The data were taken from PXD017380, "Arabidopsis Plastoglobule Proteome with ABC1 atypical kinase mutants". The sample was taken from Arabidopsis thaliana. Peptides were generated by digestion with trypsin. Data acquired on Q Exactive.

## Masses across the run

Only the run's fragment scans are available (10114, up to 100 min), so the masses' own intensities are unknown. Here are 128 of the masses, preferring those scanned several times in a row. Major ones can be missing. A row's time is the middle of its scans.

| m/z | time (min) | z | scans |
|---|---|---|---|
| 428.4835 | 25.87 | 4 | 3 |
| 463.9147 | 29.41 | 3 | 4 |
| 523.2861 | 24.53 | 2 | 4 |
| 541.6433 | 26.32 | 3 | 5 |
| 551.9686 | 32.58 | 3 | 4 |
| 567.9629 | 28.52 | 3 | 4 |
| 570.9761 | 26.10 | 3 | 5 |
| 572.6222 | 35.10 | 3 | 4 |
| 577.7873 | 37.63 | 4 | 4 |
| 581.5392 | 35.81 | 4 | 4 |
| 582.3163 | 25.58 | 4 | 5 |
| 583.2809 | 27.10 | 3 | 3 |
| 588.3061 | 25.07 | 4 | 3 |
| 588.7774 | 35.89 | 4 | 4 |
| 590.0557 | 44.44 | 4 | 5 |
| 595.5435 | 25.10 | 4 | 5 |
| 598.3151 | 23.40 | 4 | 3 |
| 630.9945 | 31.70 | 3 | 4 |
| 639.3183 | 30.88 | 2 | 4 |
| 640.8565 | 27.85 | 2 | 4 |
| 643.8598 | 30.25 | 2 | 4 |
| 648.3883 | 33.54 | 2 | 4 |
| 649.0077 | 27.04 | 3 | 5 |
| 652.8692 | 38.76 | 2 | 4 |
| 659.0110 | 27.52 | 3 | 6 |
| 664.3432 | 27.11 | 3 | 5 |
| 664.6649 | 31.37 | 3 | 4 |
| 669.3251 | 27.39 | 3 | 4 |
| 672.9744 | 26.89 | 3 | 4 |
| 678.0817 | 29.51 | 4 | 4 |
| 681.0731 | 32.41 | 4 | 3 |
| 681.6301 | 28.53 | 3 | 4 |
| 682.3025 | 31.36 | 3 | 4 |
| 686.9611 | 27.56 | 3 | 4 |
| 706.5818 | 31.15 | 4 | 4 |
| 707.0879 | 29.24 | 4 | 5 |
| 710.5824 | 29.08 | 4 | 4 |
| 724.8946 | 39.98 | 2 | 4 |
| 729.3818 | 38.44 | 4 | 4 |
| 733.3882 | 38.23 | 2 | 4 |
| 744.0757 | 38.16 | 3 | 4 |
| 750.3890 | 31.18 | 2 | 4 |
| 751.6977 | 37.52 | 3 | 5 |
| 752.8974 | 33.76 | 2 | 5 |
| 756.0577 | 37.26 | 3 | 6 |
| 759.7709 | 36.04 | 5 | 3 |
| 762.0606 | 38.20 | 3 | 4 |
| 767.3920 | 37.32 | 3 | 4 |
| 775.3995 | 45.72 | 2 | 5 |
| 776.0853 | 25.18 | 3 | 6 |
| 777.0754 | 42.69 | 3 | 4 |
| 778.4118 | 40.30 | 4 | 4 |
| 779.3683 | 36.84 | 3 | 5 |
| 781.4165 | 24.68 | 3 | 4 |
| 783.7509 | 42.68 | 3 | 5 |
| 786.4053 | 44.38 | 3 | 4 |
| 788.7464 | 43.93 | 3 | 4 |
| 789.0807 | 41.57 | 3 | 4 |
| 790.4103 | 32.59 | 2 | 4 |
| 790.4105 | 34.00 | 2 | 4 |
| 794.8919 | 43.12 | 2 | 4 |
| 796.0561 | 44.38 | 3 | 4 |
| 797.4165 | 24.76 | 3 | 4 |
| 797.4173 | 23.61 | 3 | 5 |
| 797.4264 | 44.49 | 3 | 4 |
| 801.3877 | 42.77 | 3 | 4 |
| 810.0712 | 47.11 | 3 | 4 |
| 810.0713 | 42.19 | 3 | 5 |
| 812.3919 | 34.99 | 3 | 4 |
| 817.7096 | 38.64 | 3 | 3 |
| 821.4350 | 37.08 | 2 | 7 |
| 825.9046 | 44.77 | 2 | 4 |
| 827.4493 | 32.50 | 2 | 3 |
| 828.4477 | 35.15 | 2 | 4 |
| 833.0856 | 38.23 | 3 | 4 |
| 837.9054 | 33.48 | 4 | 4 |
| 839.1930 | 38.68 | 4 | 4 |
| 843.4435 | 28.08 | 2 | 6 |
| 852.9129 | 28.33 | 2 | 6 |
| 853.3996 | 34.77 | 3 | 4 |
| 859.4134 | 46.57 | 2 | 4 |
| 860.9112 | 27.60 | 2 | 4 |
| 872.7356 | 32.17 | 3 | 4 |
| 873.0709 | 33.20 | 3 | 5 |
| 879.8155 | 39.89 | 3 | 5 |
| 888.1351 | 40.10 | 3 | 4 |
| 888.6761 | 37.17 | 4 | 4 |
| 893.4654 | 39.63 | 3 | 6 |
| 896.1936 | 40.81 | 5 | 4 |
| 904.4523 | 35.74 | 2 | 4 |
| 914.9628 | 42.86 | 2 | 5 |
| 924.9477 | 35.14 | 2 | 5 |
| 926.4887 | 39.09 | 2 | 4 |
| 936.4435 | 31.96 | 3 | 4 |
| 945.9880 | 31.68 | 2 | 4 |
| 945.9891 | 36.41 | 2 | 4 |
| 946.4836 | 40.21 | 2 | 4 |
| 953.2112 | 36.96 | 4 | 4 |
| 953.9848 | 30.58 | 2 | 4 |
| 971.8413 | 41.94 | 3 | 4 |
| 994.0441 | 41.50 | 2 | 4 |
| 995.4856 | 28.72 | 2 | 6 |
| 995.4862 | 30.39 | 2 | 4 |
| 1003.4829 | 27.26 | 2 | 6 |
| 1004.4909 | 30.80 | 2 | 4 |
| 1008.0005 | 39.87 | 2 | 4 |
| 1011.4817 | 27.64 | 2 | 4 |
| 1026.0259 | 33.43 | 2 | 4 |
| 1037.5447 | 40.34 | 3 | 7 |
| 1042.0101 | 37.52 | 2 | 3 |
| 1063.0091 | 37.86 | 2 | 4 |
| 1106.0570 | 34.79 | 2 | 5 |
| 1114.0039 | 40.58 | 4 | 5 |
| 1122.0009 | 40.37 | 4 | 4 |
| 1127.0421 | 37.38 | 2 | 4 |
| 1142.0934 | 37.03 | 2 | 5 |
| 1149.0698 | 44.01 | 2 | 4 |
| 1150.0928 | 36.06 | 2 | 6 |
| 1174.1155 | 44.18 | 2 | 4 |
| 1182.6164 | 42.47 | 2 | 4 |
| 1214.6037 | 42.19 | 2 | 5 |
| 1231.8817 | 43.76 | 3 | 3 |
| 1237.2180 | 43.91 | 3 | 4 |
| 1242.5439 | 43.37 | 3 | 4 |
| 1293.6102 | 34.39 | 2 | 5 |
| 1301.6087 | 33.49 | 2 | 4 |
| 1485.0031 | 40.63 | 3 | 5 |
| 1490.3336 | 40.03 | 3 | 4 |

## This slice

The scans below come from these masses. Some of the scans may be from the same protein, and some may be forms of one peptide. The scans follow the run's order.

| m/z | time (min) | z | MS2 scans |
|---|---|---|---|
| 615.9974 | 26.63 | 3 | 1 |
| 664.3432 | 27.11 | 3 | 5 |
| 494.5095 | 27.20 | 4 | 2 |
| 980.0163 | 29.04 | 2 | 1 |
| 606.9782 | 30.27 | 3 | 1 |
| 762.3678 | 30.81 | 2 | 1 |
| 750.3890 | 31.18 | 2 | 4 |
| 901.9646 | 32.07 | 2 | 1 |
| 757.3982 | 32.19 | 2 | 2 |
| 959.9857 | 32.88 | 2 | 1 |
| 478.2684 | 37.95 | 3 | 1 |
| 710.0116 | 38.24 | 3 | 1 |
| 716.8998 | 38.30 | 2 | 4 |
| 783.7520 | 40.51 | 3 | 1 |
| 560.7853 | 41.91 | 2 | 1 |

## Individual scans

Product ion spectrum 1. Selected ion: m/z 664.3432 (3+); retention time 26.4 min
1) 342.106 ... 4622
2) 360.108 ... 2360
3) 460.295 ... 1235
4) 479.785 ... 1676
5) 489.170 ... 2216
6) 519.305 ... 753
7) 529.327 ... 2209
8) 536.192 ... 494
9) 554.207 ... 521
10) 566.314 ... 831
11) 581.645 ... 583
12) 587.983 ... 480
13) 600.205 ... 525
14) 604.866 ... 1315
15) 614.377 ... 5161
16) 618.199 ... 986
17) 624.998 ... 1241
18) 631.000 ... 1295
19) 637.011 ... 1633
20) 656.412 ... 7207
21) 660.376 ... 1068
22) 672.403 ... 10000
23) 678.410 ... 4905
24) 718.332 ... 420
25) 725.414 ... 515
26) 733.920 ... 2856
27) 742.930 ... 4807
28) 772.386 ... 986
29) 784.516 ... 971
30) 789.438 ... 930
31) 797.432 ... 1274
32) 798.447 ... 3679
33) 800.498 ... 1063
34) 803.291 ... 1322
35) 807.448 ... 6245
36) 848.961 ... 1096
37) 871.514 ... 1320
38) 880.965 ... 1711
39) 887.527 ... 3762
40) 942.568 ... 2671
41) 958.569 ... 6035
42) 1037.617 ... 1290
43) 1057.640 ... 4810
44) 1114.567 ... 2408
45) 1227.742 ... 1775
Peaks accounted for: y4 460.295, y6 +P(ox)V 672.403, y7 +K 800.498, y8 +S 887.527, y9 +A 958.569, y9(2+) 479.785, y10 +V 1057.640, y10(2+) 529.327, y12 +GL 1227.742, y12(2+) 614.377, y13(2+) +Q 678.410, y14(2+) +E 742.930, y15(2+) +E 807.448, y16(2+) +M(ox) 880.965, y14-18(2+) 733.920, y15-18(2+) 798.447, y16-64(2+) 848.961, b4-18 489.170, b5-18 618.199, b7-18 803.291
Top candidate: ETM(ox)EEQGLVASKP(ox)VAITR (70%) / something else (30%)

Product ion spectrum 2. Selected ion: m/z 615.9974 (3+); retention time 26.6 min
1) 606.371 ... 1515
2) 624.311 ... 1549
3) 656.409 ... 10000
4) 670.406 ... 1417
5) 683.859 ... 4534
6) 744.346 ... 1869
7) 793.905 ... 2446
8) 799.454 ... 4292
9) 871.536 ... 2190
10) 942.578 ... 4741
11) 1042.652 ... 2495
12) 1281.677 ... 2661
Peaks accounted for: y6 656.409, y8 +SK 871.536, y9 +A 942.578, y12(2+) +GLV 606.371, y13(2+) +Q 670.406, y15(2+) +EE 799.454
Top candidate: TM(ox)EEQGLVASKPVAITR (90%)

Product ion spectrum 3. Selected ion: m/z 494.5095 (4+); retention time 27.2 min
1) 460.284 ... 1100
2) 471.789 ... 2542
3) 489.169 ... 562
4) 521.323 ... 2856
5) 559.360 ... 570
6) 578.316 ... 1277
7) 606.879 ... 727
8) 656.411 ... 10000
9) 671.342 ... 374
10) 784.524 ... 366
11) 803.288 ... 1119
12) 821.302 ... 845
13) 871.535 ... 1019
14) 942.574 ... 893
Against scan 2, this peptide measures about 129.04 Da heavier. Recurring here: scan 2's y6, y8 and y9.
Peaks accounted for: y4 460.284, y5 +V 559.360, y6 +P 656.411, y8 +SK 871.535, y9 +A 942.574, y9(2+) 471.789, y10(2+) +V 521.323, b7 821.302, b4-18 489.169, b7-18 803.288
Top candidate: ETM(ox)EEQGLVASKPVAITR (90%)

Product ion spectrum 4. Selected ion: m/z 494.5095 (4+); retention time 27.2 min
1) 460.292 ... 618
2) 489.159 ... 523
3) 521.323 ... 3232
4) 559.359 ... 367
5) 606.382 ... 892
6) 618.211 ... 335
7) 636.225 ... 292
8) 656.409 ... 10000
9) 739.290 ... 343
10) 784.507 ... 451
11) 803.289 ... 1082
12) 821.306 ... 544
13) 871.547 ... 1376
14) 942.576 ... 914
Same precursor as scan 3 and at about the same time. The peaks in common include scan 3's b7, y4, y5, y6, y8, y9 and y10(2+).
Peaks accounted for: y4 460.292, y5 +V 559.359, y6 +P 656.409, y7 +K 784.507, y8 +S 871.547, y9 +A 942.576, y10(2+) +V 521.323, y12(2+) +GL 606.382, b5 636.225, b7 +QG 821.306, b4-18 489.159, b5-18 618.211, b7-18 803.289
Top candidate: ETM(ox)EEQGLVASKPVAITR (99%)

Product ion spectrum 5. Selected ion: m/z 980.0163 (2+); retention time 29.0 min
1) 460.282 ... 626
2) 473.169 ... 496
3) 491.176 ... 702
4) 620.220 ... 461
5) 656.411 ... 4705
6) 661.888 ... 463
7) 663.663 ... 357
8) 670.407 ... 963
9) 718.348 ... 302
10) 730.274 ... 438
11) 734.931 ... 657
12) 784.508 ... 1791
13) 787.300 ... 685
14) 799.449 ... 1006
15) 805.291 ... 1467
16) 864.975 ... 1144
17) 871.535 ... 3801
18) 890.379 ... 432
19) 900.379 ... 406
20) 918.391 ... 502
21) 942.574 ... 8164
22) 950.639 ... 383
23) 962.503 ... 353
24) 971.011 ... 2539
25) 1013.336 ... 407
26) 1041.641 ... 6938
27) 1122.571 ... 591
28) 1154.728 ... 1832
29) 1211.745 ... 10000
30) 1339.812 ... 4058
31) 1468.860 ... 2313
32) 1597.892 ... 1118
Relative to scan 3, this peptide measures about 15.99 Da lighter. Recurring here: that scan's y4, y6, y8 and y9.
Peaks accounted for: y4 460.282, y6 +PV 656.411, y7 +K 784.508, y8 +S 871.535, y9 +A 942.574, y10 +V 1041.641, y11 +L 1154.728, y12 +G 1211.745, y13 +Q 1339.812, y13(2+) 670.407, y14 +E 1468.860, y14(2+) 734.931, y15 +E 1597.892, y15(2+) 799.449, y16(2+) +M 864.975, b4 491.176, b5 +E 620.220, b7 +QG 805.291, b8 +L 918.391, y13-17(2+) 661.888, b4-18 473.169, b6-18 730.274, b7-18 787.300, b8-18 900.379, parent-18(2+) 971.011
Top candidate: ETMEEQGLVASKPVAITR (99%)

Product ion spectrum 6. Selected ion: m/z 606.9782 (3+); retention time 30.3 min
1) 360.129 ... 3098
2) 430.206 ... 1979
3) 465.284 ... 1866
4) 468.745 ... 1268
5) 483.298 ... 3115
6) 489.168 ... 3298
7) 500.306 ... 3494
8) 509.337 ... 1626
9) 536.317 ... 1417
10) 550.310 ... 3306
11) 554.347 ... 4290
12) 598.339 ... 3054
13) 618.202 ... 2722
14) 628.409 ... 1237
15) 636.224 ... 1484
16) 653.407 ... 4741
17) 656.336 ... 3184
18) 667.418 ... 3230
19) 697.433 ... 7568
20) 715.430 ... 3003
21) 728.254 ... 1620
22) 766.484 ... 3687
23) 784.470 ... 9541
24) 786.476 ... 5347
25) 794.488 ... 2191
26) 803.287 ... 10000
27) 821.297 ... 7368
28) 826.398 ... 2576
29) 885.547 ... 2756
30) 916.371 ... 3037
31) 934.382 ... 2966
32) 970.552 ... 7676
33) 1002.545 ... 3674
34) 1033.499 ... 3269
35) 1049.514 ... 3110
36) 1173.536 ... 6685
Relative to scan 3, this peptide measures about 156.10 Da lighter. Recurring here: that scan's b7. Shifted by that mass: that scan's y6 to 500.306 (y5 here), y8 to 715.430 (y7 here), y9 to 786.476 (y8 here).
Peaks accounted for: y5 500.306, y6 +K 628.409, y7 +S 715.430, y8 +A 786.476, y9 +V 885.547, b5 636.224, b7 +QG 821.297, b8 +L 934.382, y7-18 697.433, b3-18 360.129, b4-18 489.168, b5-18 618.202, b7-18 803.287, b8-18 916.371
Top candidate: ETM(ox)EEQGLVASKPVAIT (90%)

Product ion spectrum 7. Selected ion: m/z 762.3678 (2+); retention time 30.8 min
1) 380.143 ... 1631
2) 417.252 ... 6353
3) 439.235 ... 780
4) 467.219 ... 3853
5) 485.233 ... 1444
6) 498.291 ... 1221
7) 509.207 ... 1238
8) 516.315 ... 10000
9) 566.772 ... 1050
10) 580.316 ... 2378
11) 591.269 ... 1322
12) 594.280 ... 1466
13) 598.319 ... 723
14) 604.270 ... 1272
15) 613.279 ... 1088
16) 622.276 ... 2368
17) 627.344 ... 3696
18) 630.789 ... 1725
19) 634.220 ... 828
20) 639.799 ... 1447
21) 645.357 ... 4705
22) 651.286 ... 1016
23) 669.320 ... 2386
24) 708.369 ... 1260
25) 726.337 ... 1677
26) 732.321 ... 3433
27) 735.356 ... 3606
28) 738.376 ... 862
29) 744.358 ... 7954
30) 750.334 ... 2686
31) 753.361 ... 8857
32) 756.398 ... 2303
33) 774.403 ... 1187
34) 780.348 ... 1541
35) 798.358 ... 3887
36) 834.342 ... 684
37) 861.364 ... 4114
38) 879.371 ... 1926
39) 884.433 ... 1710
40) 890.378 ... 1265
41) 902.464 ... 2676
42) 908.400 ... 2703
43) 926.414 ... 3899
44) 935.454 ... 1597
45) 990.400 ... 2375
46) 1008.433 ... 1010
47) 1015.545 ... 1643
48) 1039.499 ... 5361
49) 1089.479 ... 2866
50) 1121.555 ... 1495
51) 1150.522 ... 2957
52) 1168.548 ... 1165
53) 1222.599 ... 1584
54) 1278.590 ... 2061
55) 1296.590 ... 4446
Peaks accounted for: y3 +LER 417.252, y4 +V 516.315, y5 +E 645.357, y6 +E 774.403, y7 +Q 902.464, y8 +I 1015.545, y9 +E(al) 1168.548, y10 +Q 1296.590, b5 622.276, b6 +Q 750.334, b7 +E 879.371, b8 +E 1008.433, y5-18 627.344, y6-18 756.398, y7-18 884.433, y9-18 1150.522, y10-18 1278.590, y10-18(2+) 639.799, b5-18 604.270, b6-18 732.321, b7-18 861.364, b8-18 990.400, b9-18 1089.479, a5 594.280, parent-18(2+) 753.361
Top candidate: QVQEIQEEVLER + an aluminium ion in place of three protons (+23.958 Da) (site open) (90%)

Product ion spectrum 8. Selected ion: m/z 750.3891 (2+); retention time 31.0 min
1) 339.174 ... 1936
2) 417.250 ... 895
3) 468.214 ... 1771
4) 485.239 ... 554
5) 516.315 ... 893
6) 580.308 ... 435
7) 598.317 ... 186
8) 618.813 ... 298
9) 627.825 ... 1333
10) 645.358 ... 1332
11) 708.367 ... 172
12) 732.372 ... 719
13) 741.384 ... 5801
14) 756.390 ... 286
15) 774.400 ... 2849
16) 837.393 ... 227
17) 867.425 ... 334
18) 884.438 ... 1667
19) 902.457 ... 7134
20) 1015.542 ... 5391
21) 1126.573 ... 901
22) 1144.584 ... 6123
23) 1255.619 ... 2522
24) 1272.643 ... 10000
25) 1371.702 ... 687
Compared with scan 7, this peptide measures about 23.96 Da lighter. The peaks in common include scan 7's y3, y4, y5, y6, y7 and y8. Shifted by that mass: scan 7's b5 to 598.317, y9 to 1144.584, y10 to 1272.643.
Peaks accounted for: y3 +LER 417.250, y4 +V 516.315, y5 +E 645.358, y6 +E 774.400, y7 +Q 902.457, y8 +I 1015.542, y9 +E 1144.584, y10 +Q 1272.643, y11 +V 1371.702, b4 485.239, b5 +I 598.317, y6-18 756.390, y7-18 884.438, y9-18 1126.573, y10-17 1255.619, y10-18(2+) 627.825, b4-17 468.214, b5-18 580.308, b6-18 708.367, parent-18(2+) 741.384
Top candidate: QVQEIQEEVLER (99%)

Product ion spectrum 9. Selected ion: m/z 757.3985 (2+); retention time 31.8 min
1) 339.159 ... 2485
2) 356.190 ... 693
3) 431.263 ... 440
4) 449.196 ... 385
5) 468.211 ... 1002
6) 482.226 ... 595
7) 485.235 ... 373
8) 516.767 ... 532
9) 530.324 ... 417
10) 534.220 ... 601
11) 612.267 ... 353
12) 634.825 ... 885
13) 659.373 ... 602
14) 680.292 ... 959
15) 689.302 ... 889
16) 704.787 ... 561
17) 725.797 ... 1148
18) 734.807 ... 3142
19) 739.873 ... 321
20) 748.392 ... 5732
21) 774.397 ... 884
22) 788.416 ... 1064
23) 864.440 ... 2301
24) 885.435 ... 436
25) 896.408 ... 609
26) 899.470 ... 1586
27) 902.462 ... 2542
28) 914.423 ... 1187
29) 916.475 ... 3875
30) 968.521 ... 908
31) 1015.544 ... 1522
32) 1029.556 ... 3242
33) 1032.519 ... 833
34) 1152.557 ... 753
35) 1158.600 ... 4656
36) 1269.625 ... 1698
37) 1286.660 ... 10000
Relative to scan 8, the neutral mass is about 14.02 Da heavier. Recurring here: that scan's b4. Moved by the same mass: that scan's y3 to 431.263, y4 to 530.324, y5 to 659.373, y6 to 788.416, y7 to 916.475.
Peaks accounted for: y3 +LE(me)R 431.263, y4 +V 530.324, y5 +E 659.373, y6 +E 788.416, y7 +Q 916.475, y8 +I 1029.556, y9 +E 1158.600, y10 +Q 1286.660, b3 +QVQ 356.190, b4 +E 485.235, y10-17 1269.625, y10-18(2+) 634.825, b4-17 468.211, parent-18(2+) 748.392
Top candidate: QVQEIQEEVLE(me)R (75%) / QVQEIQEEVLER(me) (10%) / something else (15%)
Positional isomers that this scan does not fully resolve.

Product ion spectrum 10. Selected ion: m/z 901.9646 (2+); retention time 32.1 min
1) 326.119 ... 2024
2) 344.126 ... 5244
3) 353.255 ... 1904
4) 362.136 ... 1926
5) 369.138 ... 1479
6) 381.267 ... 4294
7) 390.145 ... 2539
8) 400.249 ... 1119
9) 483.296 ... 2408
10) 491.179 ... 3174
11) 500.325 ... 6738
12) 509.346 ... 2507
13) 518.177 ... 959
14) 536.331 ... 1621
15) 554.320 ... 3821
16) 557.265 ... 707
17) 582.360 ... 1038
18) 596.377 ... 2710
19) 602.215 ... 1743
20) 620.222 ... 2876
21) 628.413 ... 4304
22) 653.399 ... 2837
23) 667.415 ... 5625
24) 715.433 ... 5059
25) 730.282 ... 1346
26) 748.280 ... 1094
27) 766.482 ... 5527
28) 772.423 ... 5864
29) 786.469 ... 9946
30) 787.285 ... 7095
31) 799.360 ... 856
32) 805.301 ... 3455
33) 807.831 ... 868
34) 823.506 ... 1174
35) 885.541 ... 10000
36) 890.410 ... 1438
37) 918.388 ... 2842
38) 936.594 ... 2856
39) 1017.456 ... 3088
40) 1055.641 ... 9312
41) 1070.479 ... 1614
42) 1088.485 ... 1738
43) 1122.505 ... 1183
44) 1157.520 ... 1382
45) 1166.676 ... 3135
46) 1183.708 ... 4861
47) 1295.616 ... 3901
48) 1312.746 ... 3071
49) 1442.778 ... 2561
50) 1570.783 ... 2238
Against scan 6, this peptide measures about 16.00 Da lighter. Recurring here: that scan's y7, y8 and y9. Shifted by that mass: scan 6's b5 to 620.222, b7 to 805.301, b8 to 918.388.
Peaks accounted for: y7 715.433, y8 +A 786.469, y9 +V 885.541, y11 +GL 1055.641, y12 +Q 1183.708, y13 +E 1312.746, b3 +ETM 362.136, b4 +E 491.179, b5 +E 620.222, b6 +Q 748.280, b7 +G 805.301, b8 +L 918.388, b9 +V 1017.456, b10 +A 1088.485, b15 1570.783, y12-17 1166.676, b3-18 344.126, b5-18 602.215, b6-18 730.282, b7-18 787.285, b10-18 1070.479, b11-18 1157.520
Top candidate: ETMEEQGLVASKPVAIT (99%)

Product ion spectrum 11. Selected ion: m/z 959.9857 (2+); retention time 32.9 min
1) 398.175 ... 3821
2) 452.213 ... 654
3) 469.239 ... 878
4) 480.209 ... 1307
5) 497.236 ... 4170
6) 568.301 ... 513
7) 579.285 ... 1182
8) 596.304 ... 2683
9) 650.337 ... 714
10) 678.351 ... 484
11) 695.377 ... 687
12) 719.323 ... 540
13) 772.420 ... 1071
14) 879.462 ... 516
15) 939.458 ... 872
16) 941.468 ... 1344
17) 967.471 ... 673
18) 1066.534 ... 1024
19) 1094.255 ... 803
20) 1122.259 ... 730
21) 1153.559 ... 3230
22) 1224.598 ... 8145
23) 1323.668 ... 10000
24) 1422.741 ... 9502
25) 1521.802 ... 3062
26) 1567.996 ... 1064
Peaks accounted for: y6 650.337, y10 1066.534, y11 +S 1153.559, y12 +A 1224.598, y13 +V 1323.668, y14 +V 1422.741, y15 +V 1521.802, b5 497.236, b6 +V 596.304, b7 +V 695.377, b5-17 480.209, b7-17 678.351, a5 469.239
Top candidate: NPDAVVVASVTS(fo)TSTVESK (15%) / NPDAVVVASVT(fo)STSTVESK (5%) / NPDAVVVASVTST(fo)STVESK (5%) / something else (75%)
Positional isomers that this scan does not fully resolve.

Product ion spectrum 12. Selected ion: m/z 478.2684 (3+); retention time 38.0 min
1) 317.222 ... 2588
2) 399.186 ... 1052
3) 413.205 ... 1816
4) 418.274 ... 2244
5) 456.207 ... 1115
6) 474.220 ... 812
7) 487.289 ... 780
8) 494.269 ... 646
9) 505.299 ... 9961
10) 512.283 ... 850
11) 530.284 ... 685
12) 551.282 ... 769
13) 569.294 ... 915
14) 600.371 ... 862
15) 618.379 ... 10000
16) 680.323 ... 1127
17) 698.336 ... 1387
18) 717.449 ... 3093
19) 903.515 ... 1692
Peaks accounted for: y3 +IGK 317.222, y4 +T 418.274, y5 +S 505.299, y6 +L 618.379, y7 +V 717.449, y9 +GE 903.515, b5 530.284, y5-18 487.289, y6-18 600.371, b4-18 413.205, b6-18 569.294, b7-18 698.336
Top candidate: IESTVGEVLSTIGK (90%)

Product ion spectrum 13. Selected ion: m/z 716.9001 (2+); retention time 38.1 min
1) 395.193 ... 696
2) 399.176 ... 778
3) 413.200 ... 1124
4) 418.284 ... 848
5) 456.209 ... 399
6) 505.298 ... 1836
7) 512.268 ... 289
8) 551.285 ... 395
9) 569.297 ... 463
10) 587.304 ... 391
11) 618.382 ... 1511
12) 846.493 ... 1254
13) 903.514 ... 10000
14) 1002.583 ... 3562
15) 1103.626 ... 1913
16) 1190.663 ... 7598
The same neutral mass as scan 12, in a different charge state and at about the same time. The peaks in common include that scan's y5, y6 and y9.
Peaks accounted for: y5 505.298, y6 +L 618.382, y8 +EV 846.493, y9 +G 903.514, y10 +V 1002.583, y11 +T 1103.626, y12 +S 1190.663, b6 587.304, b4-18 413.200, b5-18 512.268, b6-18 569.297
Top candidate: IESTVGEVLSTIGK (99%)

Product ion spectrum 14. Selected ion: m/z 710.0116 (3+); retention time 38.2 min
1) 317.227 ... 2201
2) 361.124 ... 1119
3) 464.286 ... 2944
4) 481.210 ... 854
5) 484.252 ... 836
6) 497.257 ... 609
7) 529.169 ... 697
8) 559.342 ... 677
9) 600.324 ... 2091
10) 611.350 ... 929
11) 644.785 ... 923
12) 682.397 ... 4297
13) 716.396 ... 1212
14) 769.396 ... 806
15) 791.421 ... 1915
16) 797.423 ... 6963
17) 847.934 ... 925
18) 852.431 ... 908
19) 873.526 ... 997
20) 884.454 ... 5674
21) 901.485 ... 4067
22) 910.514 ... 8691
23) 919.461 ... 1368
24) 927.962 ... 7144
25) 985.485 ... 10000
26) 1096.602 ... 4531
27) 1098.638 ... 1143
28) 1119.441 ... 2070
Peaks accounted for: y4 464.286, y5 +F 611.350, y6 +A 682.397, y7 +D 797.423, y8 +L 910.514, y10 +SV 1096.602, y14(2+) 791.421, y16(2+) +GE 884.454, y17(2+) +S 927.962, y18(2+) +D 985.485, b11 1119.441, y17-17(2+) 919.461, int. DAFF 481.210
Top candidate: GTDSGENENKSVLDAFFLGK (99%)

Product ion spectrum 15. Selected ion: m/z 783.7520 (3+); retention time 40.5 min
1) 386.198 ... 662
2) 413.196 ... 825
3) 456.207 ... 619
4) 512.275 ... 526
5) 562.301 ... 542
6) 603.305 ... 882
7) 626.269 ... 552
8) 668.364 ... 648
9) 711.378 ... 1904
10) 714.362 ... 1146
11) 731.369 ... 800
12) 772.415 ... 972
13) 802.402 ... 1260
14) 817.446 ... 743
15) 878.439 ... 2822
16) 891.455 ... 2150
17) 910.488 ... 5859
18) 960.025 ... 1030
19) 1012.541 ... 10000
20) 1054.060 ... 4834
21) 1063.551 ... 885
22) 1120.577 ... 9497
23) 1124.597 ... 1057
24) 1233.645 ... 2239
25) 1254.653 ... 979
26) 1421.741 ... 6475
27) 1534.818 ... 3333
Relative to scan 12, this peptide measures about 916.45 Da heavier. Shifted by that mass: scan 12's y3 to 1233.645 (y10 here), y5 to 1421.741 (y12 here), y6 to 1534.818 (y13 here).
Peaks accounted for: y5 603.305, y6 +Q 731.369, y7 +F 878.439, y8 +K(cam) 1063.551, y9 +G 1120.577, y10 +I 1233.645, y12 +ST 1421.741, y12(2+) 711.378, y13 +L 1534.818, y14(2+) +V 817.446, y16(2+) +GE 910.488, y17(2+) +V 960.025, y19(2+) +ST 1054.060, y3-17 386.198, b4-18 413.196, b5-18 512.275
Top candidate: IESTVGEVLSTIGK(cam)FQAEQQK (90%)

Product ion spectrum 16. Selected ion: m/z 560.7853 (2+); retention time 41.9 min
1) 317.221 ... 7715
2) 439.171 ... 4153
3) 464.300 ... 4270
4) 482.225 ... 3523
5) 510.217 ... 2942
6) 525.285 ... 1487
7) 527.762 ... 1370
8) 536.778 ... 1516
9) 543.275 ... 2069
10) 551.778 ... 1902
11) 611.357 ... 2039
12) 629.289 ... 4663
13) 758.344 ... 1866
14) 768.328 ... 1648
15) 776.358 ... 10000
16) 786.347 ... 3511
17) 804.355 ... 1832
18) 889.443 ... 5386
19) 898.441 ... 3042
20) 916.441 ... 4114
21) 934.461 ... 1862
Peaks accounted for: y3 +LGK 317.221, y5 +FF 611.357, y8 +LD(al)A 934.461, b4 439.171, b5 +A 510.217, b7 +FF 804.355, y8-18 916.441, b7-18 786.347, a7 776.358, parent-18(2+) 551.778
Top candidate: SVLDAFFLGK, carrying an aluminium ion in place of three protons (+23.958 Da) at an undetermined site (40%) / something else (60%)

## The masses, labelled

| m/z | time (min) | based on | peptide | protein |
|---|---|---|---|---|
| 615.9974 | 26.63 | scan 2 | TM(ox)EEQGLVASKPVAITR | At4g13200 |
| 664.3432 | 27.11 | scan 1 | ETM(ox)EEQGLVASKP(ox)VAITR (uncertain) | At4g13200, if the peptide is right |
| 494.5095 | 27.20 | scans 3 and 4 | ETM(ox)EEQGLVASKPVAITR | At4g13200 |
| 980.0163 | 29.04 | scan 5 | ETMEEQGLVASKPVAITR | At4g13200 |
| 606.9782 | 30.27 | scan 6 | ETM(ox)EEQGLVASKPVAIT | At4g13200 |
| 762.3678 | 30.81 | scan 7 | QVQEIQEEVLER with an aluminium ion in place of three protons (+23.958 Da) (unlocalised) | At4g13200 |
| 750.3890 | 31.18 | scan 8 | QVQEIQEEVLER | At4g13200 |
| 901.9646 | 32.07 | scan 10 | ETMEEQGLVASKPVAIT | At4g13200 |
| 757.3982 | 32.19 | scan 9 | QVQEIQEEVLE(me)R (site uncertain) | At4g13200 |
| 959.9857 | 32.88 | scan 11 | NPDAVVVASVTS(fo)TSTVESK (only a guess) | At4g13200, if the peptide is right |
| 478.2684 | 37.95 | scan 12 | IESTVGEVLSTIGK | At4g13200 |
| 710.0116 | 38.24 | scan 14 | GTDSGENENKSVLDAFFLGK | At4g13200 |
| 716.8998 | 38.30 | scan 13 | IESTVGEVLSTIGK | At4g13200 |
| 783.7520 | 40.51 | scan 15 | IESTVGEVLSTIGK(cam)FQAEQQK | At4g13200 |
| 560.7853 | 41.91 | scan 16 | SVLDAFFLGK and an aluminium ion in place of three protons (+23.958 Da), position not fixed by the fragments (only a guess) | At4g13200, if the peptide is right |

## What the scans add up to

- Scans 2, 3, 4, 5, 6, 7, 8, 9, 10, 12, 13, 14 and 15: 7 peptides of Uncharacterized protein At4g13200, chloroplastic (At4g13200, Q8LDV3). These scans cover residues 61-80, 90-122 and 133-150 of its 185 residues. Scans 1, 11 and 16 may belong here too.